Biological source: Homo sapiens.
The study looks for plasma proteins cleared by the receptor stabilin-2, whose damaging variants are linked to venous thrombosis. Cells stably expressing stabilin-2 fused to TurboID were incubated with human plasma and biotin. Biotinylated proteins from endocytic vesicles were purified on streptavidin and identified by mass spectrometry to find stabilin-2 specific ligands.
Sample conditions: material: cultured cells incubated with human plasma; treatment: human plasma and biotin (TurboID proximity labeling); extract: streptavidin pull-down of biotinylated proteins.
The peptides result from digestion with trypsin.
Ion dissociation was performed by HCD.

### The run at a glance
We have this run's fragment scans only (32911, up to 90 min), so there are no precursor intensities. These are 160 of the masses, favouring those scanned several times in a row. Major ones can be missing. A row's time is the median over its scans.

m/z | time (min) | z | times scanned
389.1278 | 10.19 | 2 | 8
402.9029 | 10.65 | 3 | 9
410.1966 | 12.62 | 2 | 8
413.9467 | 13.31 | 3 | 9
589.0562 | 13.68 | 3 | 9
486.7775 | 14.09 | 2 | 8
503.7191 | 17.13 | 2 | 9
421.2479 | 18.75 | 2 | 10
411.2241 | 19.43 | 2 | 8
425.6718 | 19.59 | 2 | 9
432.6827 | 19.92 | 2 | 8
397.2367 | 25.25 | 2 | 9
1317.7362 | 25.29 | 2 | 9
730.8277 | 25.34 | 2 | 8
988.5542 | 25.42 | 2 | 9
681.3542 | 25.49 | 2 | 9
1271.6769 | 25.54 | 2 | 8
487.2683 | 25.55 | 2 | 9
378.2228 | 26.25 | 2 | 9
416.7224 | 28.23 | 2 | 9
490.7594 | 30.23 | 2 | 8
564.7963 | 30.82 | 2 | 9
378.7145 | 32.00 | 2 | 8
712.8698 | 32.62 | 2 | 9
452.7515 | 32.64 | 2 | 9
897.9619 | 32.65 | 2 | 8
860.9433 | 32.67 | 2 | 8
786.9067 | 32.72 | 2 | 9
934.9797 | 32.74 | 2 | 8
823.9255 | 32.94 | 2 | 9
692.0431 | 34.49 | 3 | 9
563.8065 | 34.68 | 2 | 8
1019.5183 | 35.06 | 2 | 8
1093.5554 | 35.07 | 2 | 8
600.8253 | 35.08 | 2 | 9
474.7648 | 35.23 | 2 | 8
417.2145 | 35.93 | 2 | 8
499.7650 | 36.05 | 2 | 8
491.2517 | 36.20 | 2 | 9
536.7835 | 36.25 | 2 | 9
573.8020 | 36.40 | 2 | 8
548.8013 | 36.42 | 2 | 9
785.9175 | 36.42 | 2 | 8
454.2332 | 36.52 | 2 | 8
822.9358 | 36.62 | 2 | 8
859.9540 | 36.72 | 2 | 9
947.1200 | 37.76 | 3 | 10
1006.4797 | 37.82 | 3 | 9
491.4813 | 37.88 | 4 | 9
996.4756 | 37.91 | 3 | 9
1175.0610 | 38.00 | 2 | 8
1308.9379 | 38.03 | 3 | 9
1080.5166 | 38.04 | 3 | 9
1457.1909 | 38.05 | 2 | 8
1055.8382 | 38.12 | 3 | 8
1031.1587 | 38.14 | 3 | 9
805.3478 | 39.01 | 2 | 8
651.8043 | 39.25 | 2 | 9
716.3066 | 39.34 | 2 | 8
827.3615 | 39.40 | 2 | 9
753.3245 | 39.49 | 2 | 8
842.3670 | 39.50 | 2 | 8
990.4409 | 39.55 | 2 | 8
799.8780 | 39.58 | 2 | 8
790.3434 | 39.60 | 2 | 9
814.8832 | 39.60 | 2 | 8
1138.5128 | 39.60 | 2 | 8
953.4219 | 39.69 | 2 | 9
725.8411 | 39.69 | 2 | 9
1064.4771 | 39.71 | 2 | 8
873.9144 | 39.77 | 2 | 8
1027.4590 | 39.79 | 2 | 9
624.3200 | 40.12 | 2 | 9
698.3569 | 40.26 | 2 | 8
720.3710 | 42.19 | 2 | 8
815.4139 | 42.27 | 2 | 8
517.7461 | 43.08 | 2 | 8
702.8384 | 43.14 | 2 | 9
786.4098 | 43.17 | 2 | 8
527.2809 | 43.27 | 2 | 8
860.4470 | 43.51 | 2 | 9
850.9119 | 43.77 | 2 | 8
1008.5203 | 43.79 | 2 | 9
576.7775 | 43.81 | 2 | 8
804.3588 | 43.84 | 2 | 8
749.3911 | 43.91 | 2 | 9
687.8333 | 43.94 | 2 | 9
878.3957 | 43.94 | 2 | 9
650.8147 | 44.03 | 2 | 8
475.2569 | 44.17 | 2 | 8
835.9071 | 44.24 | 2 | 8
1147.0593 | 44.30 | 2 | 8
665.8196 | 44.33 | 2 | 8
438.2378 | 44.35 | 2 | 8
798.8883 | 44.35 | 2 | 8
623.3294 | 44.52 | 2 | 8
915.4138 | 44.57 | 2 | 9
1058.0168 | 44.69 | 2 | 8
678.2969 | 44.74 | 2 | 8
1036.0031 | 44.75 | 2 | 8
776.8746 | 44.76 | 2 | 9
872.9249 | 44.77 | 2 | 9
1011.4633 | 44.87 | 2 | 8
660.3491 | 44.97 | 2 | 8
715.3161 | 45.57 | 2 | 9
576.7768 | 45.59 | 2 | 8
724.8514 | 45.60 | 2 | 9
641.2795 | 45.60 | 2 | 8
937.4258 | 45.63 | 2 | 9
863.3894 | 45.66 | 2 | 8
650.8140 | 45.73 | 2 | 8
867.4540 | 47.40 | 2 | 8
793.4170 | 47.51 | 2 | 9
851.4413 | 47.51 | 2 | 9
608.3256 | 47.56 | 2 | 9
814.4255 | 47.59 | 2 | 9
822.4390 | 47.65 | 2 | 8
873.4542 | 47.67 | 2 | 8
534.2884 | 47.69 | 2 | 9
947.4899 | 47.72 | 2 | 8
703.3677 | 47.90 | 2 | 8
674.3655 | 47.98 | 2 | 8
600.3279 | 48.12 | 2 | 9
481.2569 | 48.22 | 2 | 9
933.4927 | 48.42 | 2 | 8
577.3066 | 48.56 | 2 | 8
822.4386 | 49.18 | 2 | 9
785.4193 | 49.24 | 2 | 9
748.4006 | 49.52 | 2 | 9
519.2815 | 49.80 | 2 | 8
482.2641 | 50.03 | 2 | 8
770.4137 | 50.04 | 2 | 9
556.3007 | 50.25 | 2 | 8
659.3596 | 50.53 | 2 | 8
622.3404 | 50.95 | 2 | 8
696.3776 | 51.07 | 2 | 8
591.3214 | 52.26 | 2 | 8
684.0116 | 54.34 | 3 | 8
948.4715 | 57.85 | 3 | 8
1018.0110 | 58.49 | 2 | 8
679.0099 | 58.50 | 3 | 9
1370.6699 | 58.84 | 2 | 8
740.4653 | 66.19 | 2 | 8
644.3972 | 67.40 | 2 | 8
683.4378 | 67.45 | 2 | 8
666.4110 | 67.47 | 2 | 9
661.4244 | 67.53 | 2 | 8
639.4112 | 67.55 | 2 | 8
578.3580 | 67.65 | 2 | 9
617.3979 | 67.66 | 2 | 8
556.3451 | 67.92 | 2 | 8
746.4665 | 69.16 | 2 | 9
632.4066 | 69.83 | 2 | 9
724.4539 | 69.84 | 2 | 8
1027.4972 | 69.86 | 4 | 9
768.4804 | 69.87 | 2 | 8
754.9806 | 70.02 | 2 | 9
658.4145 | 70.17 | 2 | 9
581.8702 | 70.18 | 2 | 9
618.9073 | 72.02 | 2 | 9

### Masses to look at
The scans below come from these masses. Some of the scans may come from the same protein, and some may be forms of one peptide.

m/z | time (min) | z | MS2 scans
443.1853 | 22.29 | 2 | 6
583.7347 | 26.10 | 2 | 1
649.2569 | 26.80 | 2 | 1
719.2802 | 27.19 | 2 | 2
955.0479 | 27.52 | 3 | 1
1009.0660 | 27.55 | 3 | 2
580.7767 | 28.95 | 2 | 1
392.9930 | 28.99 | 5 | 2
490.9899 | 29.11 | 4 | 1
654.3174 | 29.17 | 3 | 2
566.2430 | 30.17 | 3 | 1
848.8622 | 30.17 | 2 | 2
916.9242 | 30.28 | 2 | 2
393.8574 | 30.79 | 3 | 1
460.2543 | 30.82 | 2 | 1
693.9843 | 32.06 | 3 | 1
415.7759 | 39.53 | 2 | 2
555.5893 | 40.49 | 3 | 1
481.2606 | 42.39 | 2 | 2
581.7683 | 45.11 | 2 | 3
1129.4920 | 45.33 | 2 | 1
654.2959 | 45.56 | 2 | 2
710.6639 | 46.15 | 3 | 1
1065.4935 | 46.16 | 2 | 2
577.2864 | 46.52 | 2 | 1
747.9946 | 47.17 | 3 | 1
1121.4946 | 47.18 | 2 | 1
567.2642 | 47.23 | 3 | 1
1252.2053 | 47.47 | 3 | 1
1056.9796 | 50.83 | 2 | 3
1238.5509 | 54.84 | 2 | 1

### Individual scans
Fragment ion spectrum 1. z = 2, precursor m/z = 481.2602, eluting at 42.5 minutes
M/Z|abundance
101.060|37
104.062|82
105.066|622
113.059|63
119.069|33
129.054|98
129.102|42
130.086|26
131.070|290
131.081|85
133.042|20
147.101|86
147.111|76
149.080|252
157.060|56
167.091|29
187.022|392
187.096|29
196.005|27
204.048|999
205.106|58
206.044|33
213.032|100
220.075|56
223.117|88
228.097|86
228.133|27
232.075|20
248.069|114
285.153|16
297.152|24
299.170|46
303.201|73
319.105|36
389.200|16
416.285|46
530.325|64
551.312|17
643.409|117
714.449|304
Sequences that fit:
* SC[Carbamidomethyl]ALNLGVK | very strong, 99%
Source protein: Stabilin-2 (STAB2, Q8WWQ8)
Explained peaks: 147.111 [y1], 303.201 [y3], 416.285 [y4], 530.325 [y5], 643.409 [y6], 714.449 [y7], 248.069 [b2], 319.105 [b3], 129.102 [y1-18], 130.086 [y1-17], 220.075 [a2], 133.042 [imm C(cam)]

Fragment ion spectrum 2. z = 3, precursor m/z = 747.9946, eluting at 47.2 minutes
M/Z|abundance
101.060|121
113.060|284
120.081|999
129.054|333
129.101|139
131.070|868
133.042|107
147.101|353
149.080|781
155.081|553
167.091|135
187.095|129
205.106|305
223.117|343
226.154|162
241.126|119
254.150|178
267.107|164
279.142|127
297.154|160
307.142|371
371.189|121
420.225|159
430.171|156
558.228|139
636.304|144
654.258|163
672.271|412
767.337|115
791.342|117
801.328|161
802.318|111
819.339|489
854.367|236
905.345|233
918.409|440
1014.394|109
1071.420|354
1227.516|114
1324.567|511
Sequences that fit:
* EHYQNFVPGVGC[Carbamidomethyl]SMTDIC[Carbamidomethyl]K | very strong, 99%
Source protein: Stabilin-2 (STAB2, Q8WWQ8)
Explained peaks: 307.142 [y2], 420.225 [y3], 636.304 [y5], 767.337 [y6], 854.367 [y7], 1014.394 [y8], 1071.420 [y9], 1227.516 [y11], 1324.567 [y12], 267.107 [b2], 430.171 [b3], 558.228 [b4], 672.271 [b5], 819.339 [b6], 918.409 [b7], 129.101 [y1-18], 654.258 [b5-18], 801.328 [b6-18], 802.318 [b6-17], 791.342 [a6], 155.081 [int. PG], 254.150 [int. VPG], 120.081 [imm F], 133.042 [imm C(cam)]

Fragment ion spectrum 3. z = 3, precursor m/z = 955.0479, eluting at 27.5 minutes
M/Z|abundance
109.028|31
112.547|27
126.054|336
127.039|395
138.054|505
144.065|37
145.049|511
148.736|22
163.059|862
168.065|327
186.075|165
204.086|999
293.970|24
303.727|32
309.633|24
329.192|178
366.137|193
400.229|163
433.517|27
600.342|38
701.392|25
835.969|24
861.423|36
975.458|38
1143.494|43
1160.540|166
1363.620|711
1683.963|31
Sequences that fit:
* NAN[Glycan:HexNAc2Hex8]C[Carbamidomethyl]TTVAPGR | strong, 90%
Source protein: Stabilin-2 (STAB2, Q8WWQ8)
Explained peaks: 329.192 [y3], 400.229 [y4], 600.342 [y6], 701.392 [y7], 861.423 [y8], 975.458 [y9], 138.054 [oxonium HexNAc fragment], 144.065 [oxonium HexNAc fragment], 168.065 [oxonium HexNAc-2H2O], 186.075 [oxonium HexNAc-H2O], 204.086 [oxonium HexNAc], 366.137 [oxonium HexHexNAc], 1160.540 [Y0], 1363.620 [Y1]

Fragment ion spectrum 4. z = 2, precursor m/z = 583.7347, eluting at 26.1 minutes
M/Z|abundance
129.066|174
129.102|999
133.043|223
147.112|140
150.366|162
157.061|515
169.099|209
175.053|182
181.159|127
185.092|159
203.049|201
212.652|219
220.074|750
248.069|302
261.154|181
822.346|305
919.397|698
Sequences that fit:
* C[Carbamidomethyl]SPSTEDENK | strong, 90%
Source protein: Stabilin-2 (STAB2, Q8WWQ8)
Explained peaks: 147.112 [y1], 261.154 [y2], 822.346 [y7], 919.397 [y8], 248.069 [b2], 129.102 [y1-18], 133.043 [a1], 220.074 [a2], 185.092 [int. SP]

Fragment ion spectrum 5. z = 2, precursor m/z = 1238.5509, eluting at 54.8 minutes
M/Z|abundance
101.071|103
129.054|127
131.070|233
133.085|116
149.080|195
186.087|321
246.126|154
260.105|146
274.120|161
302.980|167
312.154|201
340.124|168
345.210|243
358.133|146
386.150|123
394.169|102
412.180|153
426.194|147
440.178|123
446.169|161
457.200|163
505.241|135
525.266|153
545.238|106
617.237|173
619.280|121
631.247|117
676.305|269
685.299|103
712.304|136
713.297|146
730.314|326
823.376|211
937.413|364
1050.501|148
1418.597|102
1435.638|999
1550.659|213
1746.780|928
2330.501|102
Sequences that fit:
* GDGQVC[Carbamidomethyl]LPVDPC[Carbamidomethyl]QINFGNC[Carbamidomethyl]PTK | very strong, 99%
Source protein: Stabilin-2 (STAB2, Q8WWQ8)
Explained peaks: 345.210 [y3], 505.241 [y4], 619.280 [y5], 676.305 [y6], 823.376 [y7], 937.413 [y8], 1050.501 [y9], 1435.638 [y12], 1550.659 [y13], 1746.780 [y15], 358.133 [b4], 457.200 [b5], 617.237 [b6], 730.314 [b7], 1418.597 [y12-17], 340.124 [b4-18], 440.178 [b5-17], 712.304 [b7-18], 186.087 [int. GQ], 246.126 [int. C[Carbamidomethyl]L-28], 260.105 [int. VC[Carbamidomethyl]], 274.120 [int. C[Carbamidomethyl]L], 312.154 [int. PVD], 386.150 [int. PC[Carbamidomethyl]Q], 101.071 [imm Q]

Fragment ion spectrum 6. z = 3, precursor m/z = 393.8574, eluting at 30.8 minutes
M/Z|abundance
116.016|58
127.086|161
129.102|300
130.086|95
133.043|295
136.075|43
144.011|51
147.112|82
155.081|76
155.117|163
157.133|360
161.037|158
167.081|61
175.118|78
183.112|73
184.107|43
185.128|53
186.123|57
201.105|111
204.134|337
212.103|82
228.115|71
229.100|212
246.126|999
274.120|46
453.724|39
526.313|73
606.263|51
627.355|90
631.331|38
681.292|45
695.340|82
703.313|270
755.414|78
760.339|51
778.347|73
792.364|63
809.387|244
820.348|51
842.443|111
Sequences that fit:
* C[Carbamidomethyl]LPNYRGDGK | very strong, 99%
Source protein: Stabilin-2 (STAB2, Q8WWQ8)
Explained peaks: 147.112 [y1], 204.134 [y2], 695.340 [y6], 809.387 [y7], 453.724 [y8^2], 274.120 [b2], 129.102 [y1-18], 130.086 [y1-17], 186.123 [y2-18], 792.364 [y7-17], 133.043 [a1], 246.126 [a2], 184.107 [int. PN-28], 212.103 [int. PN], 703.313 [int. PNYRGD], 136.075 [imm Y]

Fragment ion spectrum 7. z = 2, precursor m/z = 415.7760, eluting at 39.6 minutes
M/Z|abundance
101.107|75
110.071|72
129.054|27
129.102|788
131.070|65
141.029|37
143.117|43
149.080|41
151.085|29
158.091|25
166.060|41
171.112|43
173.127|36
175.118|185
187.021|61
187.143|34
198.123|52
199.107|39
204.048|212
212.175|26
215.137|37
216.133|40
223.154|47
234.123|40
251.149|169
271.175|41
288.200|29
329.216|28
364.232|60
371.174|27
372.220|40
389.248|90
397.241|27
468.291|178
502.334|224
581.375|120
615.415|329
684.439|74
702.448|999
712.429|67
Sequences that fit:
* KSLLTIR | very strong, 99%
Source protein: Stabilin-2 (STAB2, Q8WWQ8)
Explained peaks: 175.118 [y1], 288.200 [y2], 389.248 [y3], 502.334 [y4], 615.415 [y5], 702.448 [y6], 216.133 [b2], 329.216 [b3], 158.091 [y1-17], 271.175 [y2-17], 372.220 [y3-17], 684.439 [y6-18], 198.123 [b2-18], 199.107 [b2-17], 101.107 [a1], 187.143 [int. LT-28], 215.137 [int. LT]

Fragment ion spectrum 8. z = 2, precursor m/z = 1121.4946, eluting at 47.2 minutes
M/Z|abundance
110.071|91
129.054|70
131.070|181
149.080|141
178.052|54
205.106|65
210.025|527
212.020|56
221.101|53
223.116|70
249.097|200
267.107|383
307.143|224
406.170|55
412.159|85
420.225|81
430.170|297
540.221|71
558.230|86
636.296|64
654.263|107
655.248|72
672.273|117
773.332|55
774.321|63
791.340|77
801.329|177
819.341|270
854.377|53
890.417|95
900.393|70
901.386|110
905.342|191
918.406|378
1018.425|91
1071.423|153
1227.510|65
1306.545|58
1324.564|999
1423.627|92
The same neutral mass as scan 2, in a different charge state and at about the same time. Recurring here: scan 2's b7, y2, y3, y5, y7, y9, y11 and y12.
Sequences that fit:
* EHYQNFVPGVGC[Carbamidomethyl]SMTDIC[Carbamidomethyl]K | very strong, 99%
Source protein: Stabilin-2 (STAB2, Q8WWQ8)
Explained peaks: 307.143 [y2], 420.225 [y3], 636.296 [y5], 854.377 [y7], 1071.423 [y9], 1227.510 [y11], 1324.564 [y12], 1423.627 [y13], 267.107 [b2], 430.170 [b3], 558.230 [b4], 672.273 [b5], 819.341 [b6], 918.406 [b7], 1306.545 [y12-18], 249.097 [b2-18], 412.159 [b3-18], 540.221 [b4-18], 654.263 [b5-18], 655.248 [b5-17], 801.329 [b6-18], 900.393 [b7-18], 901.386 [b7-17], 791.340 [a6], 890.417 [a7], 406.170 [int. YQN], 110.071 [imm H]

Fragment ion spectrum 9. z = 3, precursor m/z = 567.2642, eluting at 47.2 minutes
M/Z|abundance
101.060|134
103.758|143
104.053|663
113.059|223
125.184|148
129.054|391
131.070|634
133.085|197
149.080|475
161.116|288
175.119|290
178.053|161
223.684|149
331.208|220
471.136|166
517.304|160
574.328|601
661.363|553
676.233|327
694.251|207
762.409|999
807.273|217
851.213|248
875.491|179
Sequences that fit:
* C[Carbamidomethyl]PDGYTMITSGSVGVR | very strong, 99%
Source protein: Stabilin-2 (STAB2, Q8WWQ8)
Explained peaks: 175.119 [y1], 331.208 [y3], 517.304 [y5], 574.328 [y6], 661.363 [y7], 762.409 [y8], 875.491 [y9], 694.251 [b6], 676.233 [b6-18], 807.273 [b7-18], 104.053 [imm M]

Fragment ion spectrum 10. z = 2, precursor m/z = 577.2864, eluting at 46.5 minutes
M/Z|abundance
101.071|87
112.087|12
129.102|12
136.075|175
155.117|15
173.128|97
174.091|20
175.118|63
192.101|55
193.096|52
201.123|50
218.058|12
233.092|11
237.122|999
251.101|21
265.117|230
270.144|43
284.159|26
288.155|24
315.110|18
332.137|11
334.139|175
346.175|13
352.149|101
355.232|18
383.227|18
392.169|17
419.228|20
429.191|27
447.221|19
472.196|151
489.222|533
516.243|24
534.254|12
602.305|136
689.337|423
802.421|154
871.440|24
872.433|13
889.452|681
Sequences that fit:
* TYSLSLPGC[Carbamidomethyl]R | very strong, 99%
Source protein: Stabilin-2 (STAB2, Q8WWQ8)
Explained peaks: 175.118 [y1], 392.169 [y3], 489.222 [y4], 602.305 [y5], 689.337 [y6], 802.421 [y7], 889.452 [y8], 265.117 [b2], 352.149 [b3], 472.196 [y4-17], 871.440 [y8-18], 872.433 [y8-17], 334.139 [b3-18], 447.221 [b4-18], 534.254 [b5-18], 237.122 [a2], 173.128 [int. SL-28], 201.123 [int. SL], 218.058 [int. GC[Carbamidomethyl]], 233.092 [int. YS-18], 251.101 [int. YS], 270.144 [int. SLS-18], 288.155 [int. SLS], 315.110 [int. PGC[Carbamidomethyl]], 112.087 [imm R-17], 136.075 [imm Y]

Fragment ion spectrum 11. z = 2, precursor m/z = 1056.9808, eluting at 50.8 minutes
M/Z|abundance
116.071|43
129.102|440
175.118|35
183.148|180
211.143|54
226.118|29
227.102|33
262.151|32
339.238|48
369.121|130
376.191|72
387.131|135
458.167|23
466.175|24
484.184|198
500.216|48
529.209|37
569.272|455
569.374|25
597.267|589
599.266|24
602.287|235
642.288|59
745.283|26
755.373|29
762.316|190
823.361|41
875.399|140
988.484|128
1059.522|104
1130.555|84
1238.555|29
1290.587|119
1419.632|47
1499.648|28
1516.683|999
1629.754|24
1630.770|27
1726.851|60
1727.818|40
Sequences that fit:
* C[Pyro-carbamidomethyl]DKPIPEC[Carbamidomethyl]AALLC[Carbamidomethyl]PENSR | moderate, 70%
Source protein: Stabilin-2 (STAB2, Q8WWQ8), if the peptide is right
Explained peaks: 175.118 [y1], 262.151 [y2], 376.191 [y3], 602.287 [y5], 762.316 [y6], 875.399 [y7], 988.484 [y8], 1059.522 [y9], 1130.555 [y10], 1290.587 [y11], 1419.632 [y12], 1516.683 [y13], 1629.754 [y14], 387.131 [b3], 484.184 [b4], 597.267 [b5], 823.361 [b7], 1238.555 [b11], 745.283 [y6-17], 1499.648 [y13-17], 369.121 [b3-18], 466.175 [b4-18], 569.272 [a5], 183.148 [int. PI-28], 211.143 [int. PI], 227.102 [int. PE], 339.238 [int. KPI], 458.167 [int. PEC[Carbamidomethyl]A], 500.216 [int. IPEC[Carbamidomethyl]], 642.288 [int. PEC[Carbamidomethyl]AAL], 1630.770 [y14 13C]

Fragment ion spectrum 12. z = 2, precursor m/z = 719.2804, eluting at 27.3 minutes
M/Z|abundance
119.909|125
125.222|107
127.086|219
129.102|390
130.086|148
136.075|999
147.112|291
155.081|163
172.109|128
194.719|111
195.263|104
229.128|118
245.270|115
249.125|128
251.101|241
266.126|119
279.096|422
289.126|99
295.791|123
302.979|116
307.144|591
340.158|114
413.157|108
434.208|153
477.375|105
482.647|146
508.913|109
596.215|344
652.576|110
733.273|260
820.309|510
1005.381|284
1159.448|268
Sequences that fit:
* YDGPGQSHC[Carbamidomethyl]EC[Carbamidomethyl]K | very strong, 99%
Source protein: Stabilin-2 (STAB2, Q8WWQ8)
Explained peaks: 147.112 [y1], 307.144 [y2], 596.215 [y4], 733.273 [y5], 820.309 [y6], 1005.381 [y8], 1159.448 [y10], 279.096 [b2], 129.102 [y1-18], 130.086 [y1-17], 413.157 [b8-17^2], 251.101 [a2], 127.086 [int. GP-28], 155.081 [int. GP], 340.158 [int. GPGQ], 136.075 [imm Y]

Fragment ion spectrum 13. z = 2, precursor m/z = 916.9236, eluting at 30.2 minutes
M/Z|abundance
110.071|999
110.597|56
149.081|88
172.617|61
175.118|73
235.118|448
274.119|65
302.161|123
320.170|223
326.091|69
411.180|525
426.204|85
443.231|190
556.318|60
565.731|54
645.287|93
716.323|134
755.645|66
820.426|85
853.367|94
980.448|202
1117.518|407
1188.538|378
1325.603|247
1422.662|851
Sequences that fit:
* IC[Carbamidomethyl]HPHAHC[Carbamidomethyl]TYLGPNR | very strong, 99%
Source protein: Stabilin-2 (STAB2, Q8WWQ8)
Explained peaks: 175.118 [y1], 443.231 [y4], 556.318 [y5], 820.426 [y7], 980.448 [y8], 1117.518 [y9], 1188.538 [y10], 1325.603 [y11], 1422.662 [y12], 274.119 [b2], 411.180 [b3], 645.287 [b5], 716.323 [b6], 853.367 [b7], 426.204 [y4-17], 235.118 [int. HP], 110.071 [imm H]

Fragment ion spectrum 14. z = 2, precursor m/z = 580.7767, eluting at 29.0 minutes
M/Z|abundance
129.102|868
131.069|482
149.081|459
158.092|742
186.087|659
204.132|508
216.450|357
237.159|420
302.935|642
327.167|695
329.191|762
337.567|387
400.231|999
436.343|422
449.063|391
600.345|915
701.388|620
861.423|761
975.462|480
Sequences that fit:
* NANC[Carbamidomethyl]TTVAPGR | very strong, 99%
Source protein: Stabilin-2 (STAB2, Q8WWQ8)
Explained peaks: 329.191 [y3], 400.231 [y4], 600.345 [y6], 701.388 [y7], 861.423 [y8], 975.462 [y9], 186.087 [b2], 158.092 [a2]

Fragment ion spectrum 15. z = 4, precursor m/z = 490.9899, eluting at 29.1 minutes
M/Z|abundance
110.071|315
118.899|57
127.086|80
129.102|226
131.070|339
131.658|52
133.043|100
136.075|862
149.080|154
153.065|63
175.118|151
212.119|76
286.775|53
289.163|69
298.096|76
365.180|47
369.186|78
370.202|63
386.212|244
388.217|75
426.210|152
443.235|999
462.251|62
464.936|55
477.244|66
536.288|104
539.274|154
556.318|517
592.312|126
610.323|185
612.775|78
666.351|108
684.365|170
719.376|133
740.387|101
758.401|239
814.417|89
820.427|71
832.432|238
Relative to scan 13, this peptide measures about 128.10 Da heavier. The peaks in common include scan 13's y1, y4, y5 and y7. Moved by the same mass: that scan's b3 to 539.274 (b4 here).
Sequences that fit:
* KIC[Carbamidomethyl]HPHAHC[Carbamidomethyl]TYLGPNR | very strong, 99%
Source protein: Stabilin-2 (STAB2, Q8WWQ8)
Explained peaks: 175.118 [y1], 289.163 [y2], 386.212 [y3], 443.235 [y4], 556.318 [y5], 719.376 [y6], 820.427 [y7], 539.274 [b4], 369.186 [y3-17], 426.210 [y4-17], 612.775 [b10-18^2], 298.096 [int. C[Carbamidomethyl]H], 110.071 [imm H], 133.043 [imm C(cam)], 136.075 [imm Y]

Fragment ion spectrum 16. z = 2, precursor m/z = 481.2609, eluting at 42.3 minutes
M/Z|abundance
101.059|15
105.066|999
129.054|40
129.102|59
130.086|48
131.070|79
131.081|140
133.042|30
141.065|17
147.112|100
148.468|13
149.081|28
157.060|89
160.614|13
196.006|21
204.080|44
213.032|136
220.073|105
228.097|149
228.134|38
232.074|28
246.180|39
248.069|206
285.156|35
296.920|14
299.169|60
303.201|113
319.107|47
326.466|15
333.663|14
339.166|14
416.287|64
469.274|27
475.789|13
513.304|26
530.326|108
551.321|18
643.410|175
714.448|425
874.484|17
The same precursor as scan 1 and at about the same time. The peaks in common include scan 1's b2, b3, y1, y3, y4, y5, y6 and y7.
Sequences that fit:
* SC[Carbamidomethyl]ALNLGVK | very strong, 99%
Source protein: Stabilin-2 (STAB2, Q8WWQ8)
Explained peaks: 147.112 [y1], 246.180 [y2], 303.201 [y3], 416.287 [y4], 530.326 [y5], 643.410 [y6], 714.448 [y7], 874.484 [y8], 248.069 [b2], 319.107 [b3], 129.102 [y1-18], 130.086 [y1-17], 513.304 [y5-17], 220.073 [a2], 204.080 [int. C[Carbamidomethyl]A-28], 228.134 [int. LN], 232.074 [int. C[Carbamidomethyl]A], 285.156 [int. NLG], 299.169 [int. ALN], 133.042 [imm C(cam)]

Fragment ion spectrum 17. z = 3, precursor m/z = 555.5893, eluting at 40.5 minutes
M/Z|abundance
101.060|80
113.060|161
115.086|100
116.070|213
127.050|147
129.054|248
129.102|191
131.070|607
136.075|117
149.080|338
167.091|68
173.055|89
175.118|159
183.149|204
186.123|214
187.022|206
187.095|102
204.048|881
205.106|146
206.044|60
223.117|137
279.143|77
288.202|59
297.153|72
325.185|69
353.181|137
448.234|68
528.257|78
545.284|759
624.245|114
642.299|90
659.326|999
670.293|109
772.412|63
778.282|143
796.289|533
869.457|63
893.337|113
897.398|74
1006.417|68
Sequences that fit:
* GDGKYC[Carbamidomethyl]DPINPC[Carbamidomethyl]LR | very strong, 99%
Source protein: Stabilin-2 (STAB2, Q8WWQ8)
Explained peaks: 175.118 [y1], 288.202 [y2], 448.234 [y3], 545.284 [y4], 659.326 [y5], 772.412 [y6], 869.457 [y7], 173.055 [b2], 796.289 [b7], 893.337 [b8], 1006.417 [b9], 528.257 [y4-17], 642.299 [y5-17], 778.282 [b7-18], 186.123 [int. GK], 325.185 [int. PIN], 136.075 [imm Y]

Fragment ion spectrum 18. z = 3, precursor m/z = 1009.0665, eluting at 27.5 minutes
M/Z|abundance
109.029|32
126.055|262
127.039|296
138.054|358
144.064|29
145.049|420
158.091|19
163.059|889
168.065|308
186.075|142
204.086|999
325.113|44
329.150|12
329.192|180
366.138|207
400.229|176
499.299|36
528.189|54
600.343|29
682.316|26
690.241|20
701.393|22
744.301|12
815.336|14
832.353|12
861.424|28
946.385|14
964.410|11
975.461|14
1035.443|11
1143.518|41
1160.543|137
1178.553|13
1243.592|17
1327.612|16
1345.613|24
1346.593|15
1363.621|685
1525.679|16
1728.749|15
Sequences that fit:
* NAN[Glycan:HexNAc2Hex9]C[Carbamidomethyl]TTVAPGR | strong, 90%
Source protein: Stabilin-2 (STAB2, Q8WWQ8)
Explained peaks: 329.192 [y3], 400.229 [y4], 499.299 [y5], 600.343 [y6], 701.393 [y7], 861.424 [y8], 975.461 [y9], 832.353 [b8], 744.301 [b7-17], 815.336 [b8-17], 158.091 [a2], 138.054 [oxonium HexNAc fragment], 144.064 [oxonium HexNAc fragment], 168.065 [oxonium HexNAc-2H2O], 186.075 [oxonium HexNAc-H2O], 204.086 [oxonium HexNAc], 366.138 [oxonium HexHexNAc], 528.189 [oxonium Hex2HexNAc], 682.316 [Y1^2], 1160.543 [Y0], 1363.621 [Y1], 1728.749 [Y3]

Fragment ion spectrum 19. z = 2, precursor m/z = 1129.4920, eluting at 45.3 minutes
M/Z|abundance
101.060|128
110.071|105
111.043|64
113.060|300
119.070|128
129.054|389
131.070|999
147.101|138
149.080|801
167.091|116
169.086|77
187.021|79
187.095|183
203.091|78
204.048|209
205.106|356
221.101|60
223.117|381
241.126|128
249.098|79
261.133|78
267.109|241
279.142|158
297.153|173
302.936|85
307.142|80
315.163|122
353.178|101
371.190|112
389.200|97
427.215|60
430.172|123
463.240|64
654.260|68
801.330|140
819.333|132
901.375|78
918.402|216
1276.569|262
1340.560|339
Against scan 8, the neutral mass is about 15.99 Da heavier. The peaks in common include scan 8's b2, b3, b6, b7 and y2. Moved by the same mass: that scan's y12 to 1340.560.
Sequences that fit:
* EHYQNFVPGVGC[Carbamidomethyl]SM[Oxidation]TDIC[Carbamidomethyl]K | strong, 90%
Source protein: Stabilin-2 (STAB2, Q8WWQ8)
Explained peaks: 307.142 [y2], 1340.560 [y12], 267.109 [b2], 430.172 [b3], 819.333 [b6], 918.402 [b7], 249.098 [b2-18], 654.260 [b5-18], 801.330 [b6-18], 901.375 [b7-17], 110.071 [imm H]

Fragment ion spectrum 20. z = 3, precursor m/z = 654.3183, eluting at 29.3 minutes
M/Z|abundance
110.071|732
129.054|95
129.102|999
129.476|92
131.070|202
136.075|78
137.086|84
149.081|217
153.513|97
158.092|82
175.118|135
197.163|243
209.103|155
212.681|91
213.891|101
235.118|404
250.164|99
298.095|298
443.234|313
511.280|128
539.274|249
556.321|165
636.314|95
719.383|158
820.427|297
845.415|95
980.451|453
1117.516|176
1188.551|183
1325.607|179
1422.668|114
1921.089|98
Same neutral mass as scan 15, at another charge and at about the same time. The peaks in common include that scan's b4, y1, y4, y5, y6 and y7.
Sequences that fit:
* KIC[Carbamidomethyl]HPHAHC[Carbamidomethyl]TYLGPNR | very strong, 99%
Source protein: Stabilin-2 (STAB2, Q8WWQ8)
Explained peaks: 175.118 [y1], 443.234 [y4], 556.321 [y5], 719.383 [y6], 820.427 [y7], 980.451 [y8], 1117.516 [y9], 1188.551 [y10], 1325.607 [y11], 1422.668 [y12], 539.274 [b4], 158.092 [y1-17], 511.280 [a4], 209.103 [int. HA], 235.118 [int. HP], 298.095 [int. C[Carbamidomethyl]H], 110.071 [imm H], 136.075 [imm Y]

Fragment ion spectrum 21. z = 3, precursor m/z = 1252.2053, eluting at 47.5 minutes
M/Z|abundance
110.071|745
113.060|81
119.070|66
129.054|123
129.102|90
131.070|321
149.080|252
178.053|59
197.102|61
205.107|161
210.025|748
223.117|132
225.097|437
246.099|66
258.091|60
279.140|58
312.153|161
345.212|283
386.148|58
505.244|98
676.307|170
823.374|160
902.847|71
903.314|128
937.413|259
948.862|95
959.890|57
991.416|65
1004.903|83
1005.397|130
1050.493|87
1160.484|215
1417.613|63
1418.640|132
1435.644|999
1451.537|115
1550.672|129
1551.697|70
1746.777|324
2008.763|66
Relative to scan 5, the neutral mass is about 1278.51 Da heavier. Shared peaks include that scan's y4, y6, y7, y8, y9, y12, y13 and y15.
Sequences that fit:
* HSC[Carbamidomethyl]TC[Carbamidomethyl]QEGYRGDGQVC[Carbamidomethyl]LPVDPC[Carbamidomethyl]QINFGNC[Carbamidomethyl]PTK | strong, 90%
Source protein: Stabilin-2 (STAB2, Q8WWQ8)
Explained peaks: 345.212 [y3], 505.244 [y4], 676.307 [y6], 823.374 [y7], 937.413 [y8], 1050.493 [y9], 1435.644 [y12], 1550.672 [y13], 1746.777 [y15], 225.097 [b2], 903.314 [b7], 1451.537 [b12], 1004.903 [b17^2], 1160.484 [b20^2], 129.102 [y1-18], 1417.613 [y12-18], 197.102 [a2], 258.091 [int. PC[Carbamidomethyl]], 312.153 [int. PVD], 386.148 [int. PC[Carbamidomethyl]Q], 110.071 [imm H], 1005.397 [b17^2 13C]

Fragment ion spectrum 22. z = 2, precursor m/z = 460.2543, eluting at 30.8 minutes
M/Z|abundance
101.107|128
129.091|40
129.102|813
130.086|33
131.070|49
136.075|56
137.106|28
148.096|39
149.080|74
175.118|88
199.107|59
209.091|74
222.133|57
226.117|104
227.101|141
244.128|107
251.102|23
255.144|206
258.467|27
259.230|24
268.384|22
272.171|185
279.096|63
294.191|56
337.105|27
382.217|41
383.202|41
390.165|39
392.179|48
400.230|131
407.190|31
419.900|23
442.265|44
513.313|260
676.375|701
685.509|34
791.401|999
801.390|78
Sequences that fit:
* KDYLQPR | very strong, 99%
Source protein: Stabilin-2 (STAB2, Q8WWQ8)
Explained peaks: 175.118 [y1], 272.171 [y2], 400.230 [y3], 513.313 [y4], 676.375 [y5], 791.401 [y6], 244.128 [b2], 407.190 [b3], 255.144 [y2-17], 382.217 [y3-18], 383.202 [y3-17], 226.117 [b2-18], 227.101 [b2-17], 390.165 [b3-17], 101.107 [a1], 251.102 [int. DY-28], 279.096 [int. DY], 392.179 [int. DYL], 136.075 [imm Y]

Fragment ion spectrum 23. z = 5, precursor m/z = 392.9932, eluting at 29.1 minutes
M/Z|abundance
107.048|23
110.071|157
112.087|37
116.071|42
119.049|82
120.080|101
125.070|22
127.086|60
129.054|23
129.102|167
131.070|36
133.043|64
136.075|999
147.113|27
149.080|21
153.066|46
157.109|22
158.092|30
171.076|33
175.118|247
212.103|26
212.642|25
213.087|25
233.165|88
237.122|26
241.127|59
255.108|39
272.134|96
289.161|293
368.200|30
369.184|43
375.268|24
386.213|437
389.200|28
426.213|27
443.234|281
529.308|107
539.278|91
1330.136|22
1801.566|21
The same neutral mass as scan 15, at another charge and at about the same time. The peaks in common include scan 15's b4, y1, y2, y3 and y4.
Sequences that fit:
* KIC[Carbamidomethyl]HPHAHC[Carbamidomethyl]TYLGPNR | strong, 90%
Source protein: Stabilin-2 (STAB2, Q8WWQ8)
Explained peaks: 175.118 [y1], 289.161 [y2], 386.213 [y3], 443.234 [y4], 539.278 [b4], 157.109 [y1-18], 158.092 [y1-17], 272.134 [y2-17], 368.200 [y3-18], 369.184 [y3-17], 426.213 [y4-17], 212.103 [int. PN], 110.071 [imm H], 112.087 [imm R-17], 133.043 [imm C(cam)], 136.075 [imm Y]

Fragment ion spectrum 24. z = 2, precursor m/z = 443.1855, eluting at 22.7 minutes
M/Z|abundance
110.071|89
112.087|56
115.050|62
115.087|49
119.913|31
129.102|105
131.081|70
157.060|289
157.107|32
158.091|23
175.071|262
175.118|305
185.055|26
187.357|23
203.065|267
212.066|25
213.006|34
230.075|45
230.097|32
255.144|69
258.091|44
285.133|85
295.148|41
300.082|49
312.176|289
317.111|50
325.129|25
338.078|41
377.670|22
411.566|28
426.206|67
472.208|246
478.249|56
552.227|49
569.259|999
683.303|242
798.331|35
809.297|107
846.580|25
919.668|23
Sequences that fit:
* SDNPC[Carbamidomethyl]HR | very strong, 99%
Source protein: Stabilin-2 (STAB2, Q8WWQ8)
Explained peaks: 175.118 [y1], 312.176 [y2], 472.208 [y3], 569.259 [y4], 285.133 [y4^2], 683.303 [y5], 798.331 [y6], 203.065 [b2], 317.111 [b3], 157.107 [y1-18], 158.091 [y1-17], 295.148 [y2-17], 552.227 [y4-17], 185.055 [b2-18], 300.082 [b3-17], 175.071 [a2], 230.075 [int. DN], 258.091 [int. PC[Carbamidomethyl]], 110.071 [imm H], 112.087 [imm R-17]

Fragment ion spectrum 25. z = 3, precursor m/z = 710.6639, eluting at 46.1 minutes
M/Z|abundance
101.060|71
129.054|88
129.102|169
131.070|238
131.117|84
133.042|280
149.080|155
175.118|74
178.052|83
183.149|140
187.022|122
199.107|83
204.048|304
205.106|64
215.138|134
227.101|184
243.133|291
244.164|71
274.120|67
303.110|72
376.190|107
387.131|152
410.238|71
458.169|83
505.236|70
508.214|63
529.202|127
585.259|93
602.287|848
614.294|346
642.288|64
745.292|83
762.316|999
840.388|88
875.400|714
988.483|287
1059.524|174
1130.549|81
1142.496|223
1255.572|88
Sequences that fit:
* C[Carbamidomethyl]DKPIPEC[Carbamidomethyl]AALLC[Carbamidomethyl]PENSR | very strong, 99%
Source protein: Stabilin-2 (STAB2, Q8WWQ8)
Explained peaks: 175.118 [y1], 376.190 [y3], 505.236 [y4], 602.287 [y5], 762.316 [y6], 875.400 [y7], 988.483 [y8], 1059.524 [y9], 1130.549 [y10], 614.294 [b5], 840.388 [b7], 1142.496 [b10], 1255.572 [b11], 585.259 [y5-17], 745.292 [y6-17], 387.131 [b3-17], 133.042 [a1], 199.107 [int. PE-28], 227.101 [int. PE], 274.120 [int. LC[Carbamidomethyl]], 303.110 [int. C[Carbamidomethyl]AA], 458.169 [int. PEC[Carbamidomethyl]A], 529.202 [int. PEC[Carbamidomethyl]AA], 642.288 [int. PEC[Carbamidomethyl]AAL]

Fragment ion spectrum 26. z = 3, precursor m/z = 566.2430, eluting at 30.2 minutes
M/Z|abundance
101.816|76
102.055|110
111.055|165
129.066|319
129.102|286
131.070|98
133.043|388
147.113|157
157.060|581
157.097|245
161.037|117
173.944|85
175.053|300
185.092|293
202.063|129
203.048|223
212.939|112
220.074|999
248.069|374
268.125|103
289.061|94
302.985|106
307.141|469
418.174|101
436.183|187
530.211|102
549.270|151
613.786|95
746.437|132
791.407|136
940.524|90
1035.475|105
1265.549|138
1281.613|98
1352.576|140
Compared with scan 4, the neutral mass is about 530.25 Da heavier. The peaks in common include that scan's b2 and y1. Moved by the same mass: that scan's y2 to 791.407 (y6 here), y7 to 1352.576 (y11 here).
Sequences that fit:
* C[Carbamidomethyl]SPSTEDENKLEC[Carbamidomethyl]K | very strong, 99%
Source protein: Stabilin-2 (STAB2, Q8WWQ8)
Explained peaks: 147.113 [y1], 307.141 [y2], 436.183 [y3], 549.270 [y4], 791.407 [y6], 1035.475 [y8], 1265.549 [y10], 1352.576 [y11], 248.069 [b2], 129.102 [y1-18], 418.174 [y3-18], 133.043 [a1], 220.074 [a2], 157.097 [int. SP-28], 185.092 [int. SP], 530.211 [int. PSTED], 102.055 [imm E]

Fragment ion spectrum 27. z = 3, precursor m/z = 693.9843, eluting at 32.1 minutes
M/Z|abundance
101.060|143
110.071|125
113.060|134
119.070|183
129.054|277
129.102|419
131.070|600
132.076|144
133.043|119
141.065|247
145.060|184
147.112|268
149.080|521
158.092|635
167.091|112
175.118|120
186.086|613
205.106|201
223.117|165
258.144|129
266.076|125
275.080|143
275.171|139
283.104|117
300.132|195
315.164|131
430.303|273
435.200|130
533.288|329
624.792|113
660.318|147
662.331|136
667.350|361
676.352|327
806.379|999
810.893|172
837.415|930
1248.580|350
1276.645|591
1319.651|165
Sequences that fit:
* NANC[Carbamidomethyl]TTVAPGRTEC[Carbamidomethyl]IC[Carbamidomethyl]QK | strong, 90%
Source protein: Stabilin-2 (STAB2, Q8WWQ8)
Explained peaks: 147.112 [y1], 275.171 [y2], 435.200 [y3], 1248.580 [y10], 624.792 [y10^2], 660.318 [y11^2], 810.893 [y14^2], 186.086 [b2], 300.132 [b3], 129.102 [y1-18], 258.144 [y2-17], 283.104 [b3-17], 158.092 [a2], 133.043 [imm C(cam)]

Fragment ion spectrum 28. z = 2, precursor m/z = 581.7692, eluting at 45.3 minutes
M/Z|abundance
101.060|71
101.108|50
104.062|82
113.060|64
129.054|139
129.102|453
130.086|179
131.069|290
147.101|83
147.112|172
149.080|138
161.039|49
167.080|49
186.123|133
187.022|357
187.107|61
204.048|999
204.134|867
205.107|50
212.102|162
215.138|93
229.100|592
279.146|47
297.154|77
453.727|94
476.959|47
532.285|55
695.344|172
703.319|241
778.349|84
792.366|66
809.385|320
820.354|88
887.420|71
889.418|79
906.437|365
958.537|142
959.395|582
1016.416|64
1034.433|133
Sequences that fit: unknown

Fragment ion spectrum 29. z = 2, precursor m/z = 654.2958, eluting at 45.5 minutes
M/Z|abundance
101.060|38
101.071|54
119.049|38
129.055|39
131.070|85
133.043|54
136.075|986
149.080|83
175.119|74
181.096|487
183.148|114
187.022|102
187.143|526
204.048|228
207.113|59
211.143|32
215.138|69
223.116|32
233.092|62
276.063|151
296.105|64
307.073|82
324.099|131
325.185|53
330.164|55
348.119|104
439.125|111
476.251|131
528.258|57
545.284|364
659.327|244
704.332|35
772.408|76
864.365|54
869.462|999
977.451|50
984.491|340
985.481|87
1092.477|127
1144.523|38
Against scan 17, this peptide measures about 357.17 Da lighter. Recurring here: that scan's y1, y4, y5, y6 and y7. Moved by the same mass: scan 17's b7 to 439.125 (b3 here).
Sequences that fit:
* YC[Carbamidomethyl]DPINPC[Carbamidomethyl]LR | very strong, 99%
Source protein: Stabilin-2 (STAB2, Q8WWQ8)
Explained peaks: 175.119 [y1], 545.284 [y4], 659.327 [y5], 330.164 [y5^2], 772.408 [y6], 869.462 [y7], 984.491 [y8], 1144.523 [y9], 324.099 [b2], 439.125 [b3], 528.258 [y4-17], 296.105 [a2], 183.148 [int. PI-28], 211.143 [int. PI], 276.063 [int. C[Carbamidomethyl]D], 325.185 [int. PIN], 133.043 [imm C(cam)], 136.075 [imm Y]

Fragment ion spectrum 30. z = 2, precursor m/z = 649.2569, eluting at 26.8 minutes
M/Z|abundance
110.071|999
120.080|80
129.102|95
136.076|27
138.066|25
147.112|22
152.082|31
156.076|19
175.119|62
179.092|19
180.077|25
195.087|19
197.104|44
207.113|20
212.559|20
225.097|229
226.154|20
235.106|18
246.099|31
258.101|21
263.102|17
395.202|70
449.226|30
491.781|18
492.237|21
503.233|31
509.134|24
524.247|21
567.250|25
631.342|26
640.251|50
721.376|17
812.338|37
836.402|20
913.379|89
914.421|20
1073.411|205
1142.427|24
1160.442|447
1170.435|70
Sequences that fit:
* HSC[Carbamidomethyl]TC[Carbamidomethyl]QEGYR | very strong, 99%
Source protein: Stabilin-2 (STAB2, Q8WWQ8)
Explained peaks: 175.119 [y1], 395.202 [y3], 524.247 [y4], 812.338 [y6], 913.379 [y7], 1073.411 [y8], 1160.442 [y9], 225.097 [b2], 1142.427 [y9-18], 197.104 [a2], 640.251 [p-18^2], 110.071 [imm H], 136.076 [imm Y]

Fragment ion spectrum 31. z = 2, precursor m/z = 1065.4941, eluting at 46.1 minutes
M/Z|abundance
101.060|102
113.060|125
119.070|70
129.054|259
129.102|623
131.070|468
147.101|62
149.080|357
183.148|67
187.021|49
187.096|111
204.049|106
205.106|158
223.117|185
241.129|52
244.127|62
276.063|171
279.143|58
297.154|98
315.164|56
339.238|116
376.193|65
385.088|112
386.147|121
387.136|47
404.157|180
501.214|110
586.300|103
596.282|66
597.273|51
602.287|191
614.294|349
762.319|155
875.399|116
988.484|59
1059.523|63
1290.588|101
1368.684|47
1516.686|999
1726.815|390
The same neutral mass as scan 25, at another charge and at about the same time. Shared peaks include that scan's b5, y3, y5, y6, y7, y8 and y9.
Sequences that fit:
* C[Carbamidomethyl]DKPIPEC[Carbamidomethyl]AALLC[Carbamidomethyl]PENSR | very strong, 99%
Source protein: Stabilin-2 (STAB2, Q8WWQ8)
Explained peaks: 376.193 [y3], 602.287 [y5], 762.319 [y6], 875.399 [y7], 988.484 [y8], 1059.523 [y9], 1290.588 [y11], 1516.686 [y13], 1726.815 [y15], 276.063 [b2], 404.157 [b3], 501.214 [b4], 614.294 [b5], 386.147 [b3-18], 387.136 [b3-17], 596.282 [b5-18], 597.273 [b5-17], 586.300 [a5], 244.127 [int. DK], 339.238 [int. KPI]

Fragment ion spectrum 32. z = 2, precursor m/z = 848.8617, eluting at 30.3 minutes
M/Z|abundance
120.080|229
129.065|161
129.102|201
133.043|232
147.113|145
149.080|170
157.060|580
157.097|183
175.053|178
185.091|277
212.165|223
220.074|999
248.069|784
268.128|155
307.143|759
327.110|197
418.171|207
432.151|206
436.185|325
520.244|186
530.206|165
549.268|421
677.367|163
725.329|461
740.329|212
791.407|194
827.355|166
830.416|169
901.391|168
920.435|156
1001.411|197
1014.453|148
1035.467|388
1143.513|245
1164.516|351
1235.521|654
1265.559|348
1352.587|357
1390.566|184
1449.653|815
Same neutral mass as scan 26, at another charge and at about the same time. Recurring here: that scan's y1, y2, y3, y4, y6, y8, y10 and y11.
Sequences that fit:
* C[Carbamidomethyl]SPSTEDENKLEC[Carbamidomethyl]K | very strong, 99%
Source protein: Stabilin-2 (STAB2, Q8WWQ8)
Explained peaks: 147.113 [y1], 307.143 [y2], 436.185 [y3], 549.268 [y4], 677.367 [y5], 791.407 [y6], 920.435 [y7], 1035.467 [y8], 1164.516 [y9], 1265.559 [y10], 1352.587 [y11], 1449.653 [y12], 725.329 [y12^2], 248.069 [b2], 432.151 [b4], 1390.566 [b12], 129.102 [y1-18], 418.171 [y3-18], 327.110 [b3-18], 133.043 [a1], 220.074 [a2], 157.097 [int. SP-28], 185.091 [int. SP], 530.206 [int. PSTED]

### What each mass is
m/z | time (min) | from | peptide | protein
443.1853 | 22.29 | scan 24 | SDNPC[Carbamidomethyl]HR | STAB2
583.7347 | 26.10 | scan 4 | C[Carbamidomethyl]SPSTEDENK | STAB2
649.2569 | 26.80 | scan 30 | HSC[Carbamidomethyl]TC[Carbamidomethyl]QEGYR | STAB2
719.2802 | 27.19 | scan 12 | YDGPGQSHC[Carbamidomethyl]EC[Carbamidomethyl]K | STAB2
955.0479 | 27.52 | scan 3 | NAN[Glycan:HexNAc2Hex8]C[Carbamidomethyl]TTVAPGR | STAB2
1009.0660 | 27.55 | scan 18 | NAN[Glycan:HexNAc2Hex9]C[Carbamidomethyl]TTVAPGR | STAB2
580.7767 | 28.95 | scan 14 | NANC[Carbamidomethyl]TTVAPGR | STAB2
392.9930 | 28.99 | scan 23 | KIC[Carbamidomethyl]HPHAHC[Carbamidomethyl]TYLGPNR | STAB2
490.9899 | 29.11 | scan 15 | KIC[Carbamidomethyl]HPHAHC[Carbamidomethyl]TYLGPNR | STAB2
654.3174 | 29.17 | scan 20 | KIC[Carbamidomethyl]HPHAHC[Carbamidomethyl]TYLGPNR | STAB2
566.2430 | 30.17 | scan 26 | C[Carbamidomethyl]SPSTEDENKLEC[Carbamidomethyl]K | STAB2
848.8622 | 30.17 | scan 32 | C[Carbamidomethyl]SPSTEDENKLEC[Carbamidomethyl]K | STAB2
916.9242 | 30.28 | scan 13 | IC[Carbamidomethyl]HPHAHC[Carbamidomethyl]TYLGPNR | STAB2
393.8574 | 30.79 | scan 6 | C[Carbamidomethyl]LPNYRGDGK | STAB2
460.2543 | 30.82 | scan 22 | KDYLQPR | STAB2
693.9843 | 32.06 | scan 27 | NANC[Carbamidomethyl]TTVAPGRTEC[Carbamidomethyl]IC[Carbamidomethyl]QK | STAB2
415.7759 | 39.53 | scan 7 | KSLLTIR | STAB2
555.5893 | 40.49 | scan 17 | GDGKYC[Carbamidomethyl]DPINPC[Carbamidomethyl]LR | STAB2
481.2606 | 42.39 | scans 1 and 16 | SC[Carbamidomethyl]ALNLGVK | STAB2
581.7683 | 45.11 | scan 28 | unknown | -
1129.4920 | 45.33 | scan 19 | EHYQNFVPGVGC[Carbamidomethyl]SM[Oxidation]TDIC[Carbamidomethyl]K | STAB2
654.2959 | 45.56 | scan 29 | YC[Carbamidomethyl]DPINPC[Carbamidomethyl]LR | STAB2
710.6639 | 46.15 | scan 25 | C[Carbamidomethyl]DKPIPEC[Carbamidomethyl]AALLC[Carbamidomethyl]PENSR | STAB2
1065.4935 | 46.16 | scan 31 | C[Carbamidomethyl]DKPIPEC[Carbamidomethyl]AALLC[Carbamidomethyl]PENSR | STAB2
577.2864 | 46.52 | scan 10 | TYSLSLPGC[Carbamidomethyl]R | STAB2
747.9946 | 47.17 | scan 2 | EHYQNFVPGVGC[Carbamidomethyl]SMTDIC[Carbamidomethyl]K | STAB2
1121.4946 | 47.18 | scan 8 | EHYQNFVPGVGC[Carbamidomethyl]SMTDIC[Carbamidomethyl]K | STAB2
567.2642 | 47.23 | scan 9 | C[Carbamidomethyl]PDGYTMITSGSVGVR | STAB2
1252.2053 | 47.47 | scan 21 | HSC[Carbamidomethyl]TC[Carbamidomethyl]QEGYRGDGQVC[Carbamidomethyl]LPVDPC[Carbamidomethyl]QINFGNC[Carbamidomethyl]PTK | STAB2
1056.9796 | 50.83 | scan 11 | C[Pyro-carbamidomethyl]DKPIPEC[Carbamidomethyl]AALLC[Carbamidomethyl]PENSR (uncertain) | STAB2, if the peptide is right
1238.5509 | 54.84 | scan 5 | GDGQVC[Carbamidomethyl]LPVDPC[Carbamidomethyl]QINFGNC[Carbamidomethyl]PTK | STAB2

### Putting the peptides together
- Scans 1, 2, 3, 4, 5, 6, 7, 8, 9, 10, 12, 13, 14, 15, 16, 17, 18, 19, 20, 21, 22, 23, 24, 25, 26, 27, 29, 30, 31 and 32: 21 peptides of Stabilin-2 (STAB2, Q8WWQ8). These scans cover residues 34-40, 45-69, 79-88, 93-99, 192-291 and 297-352 of its 2551 residues. Scan 11 may belong here too.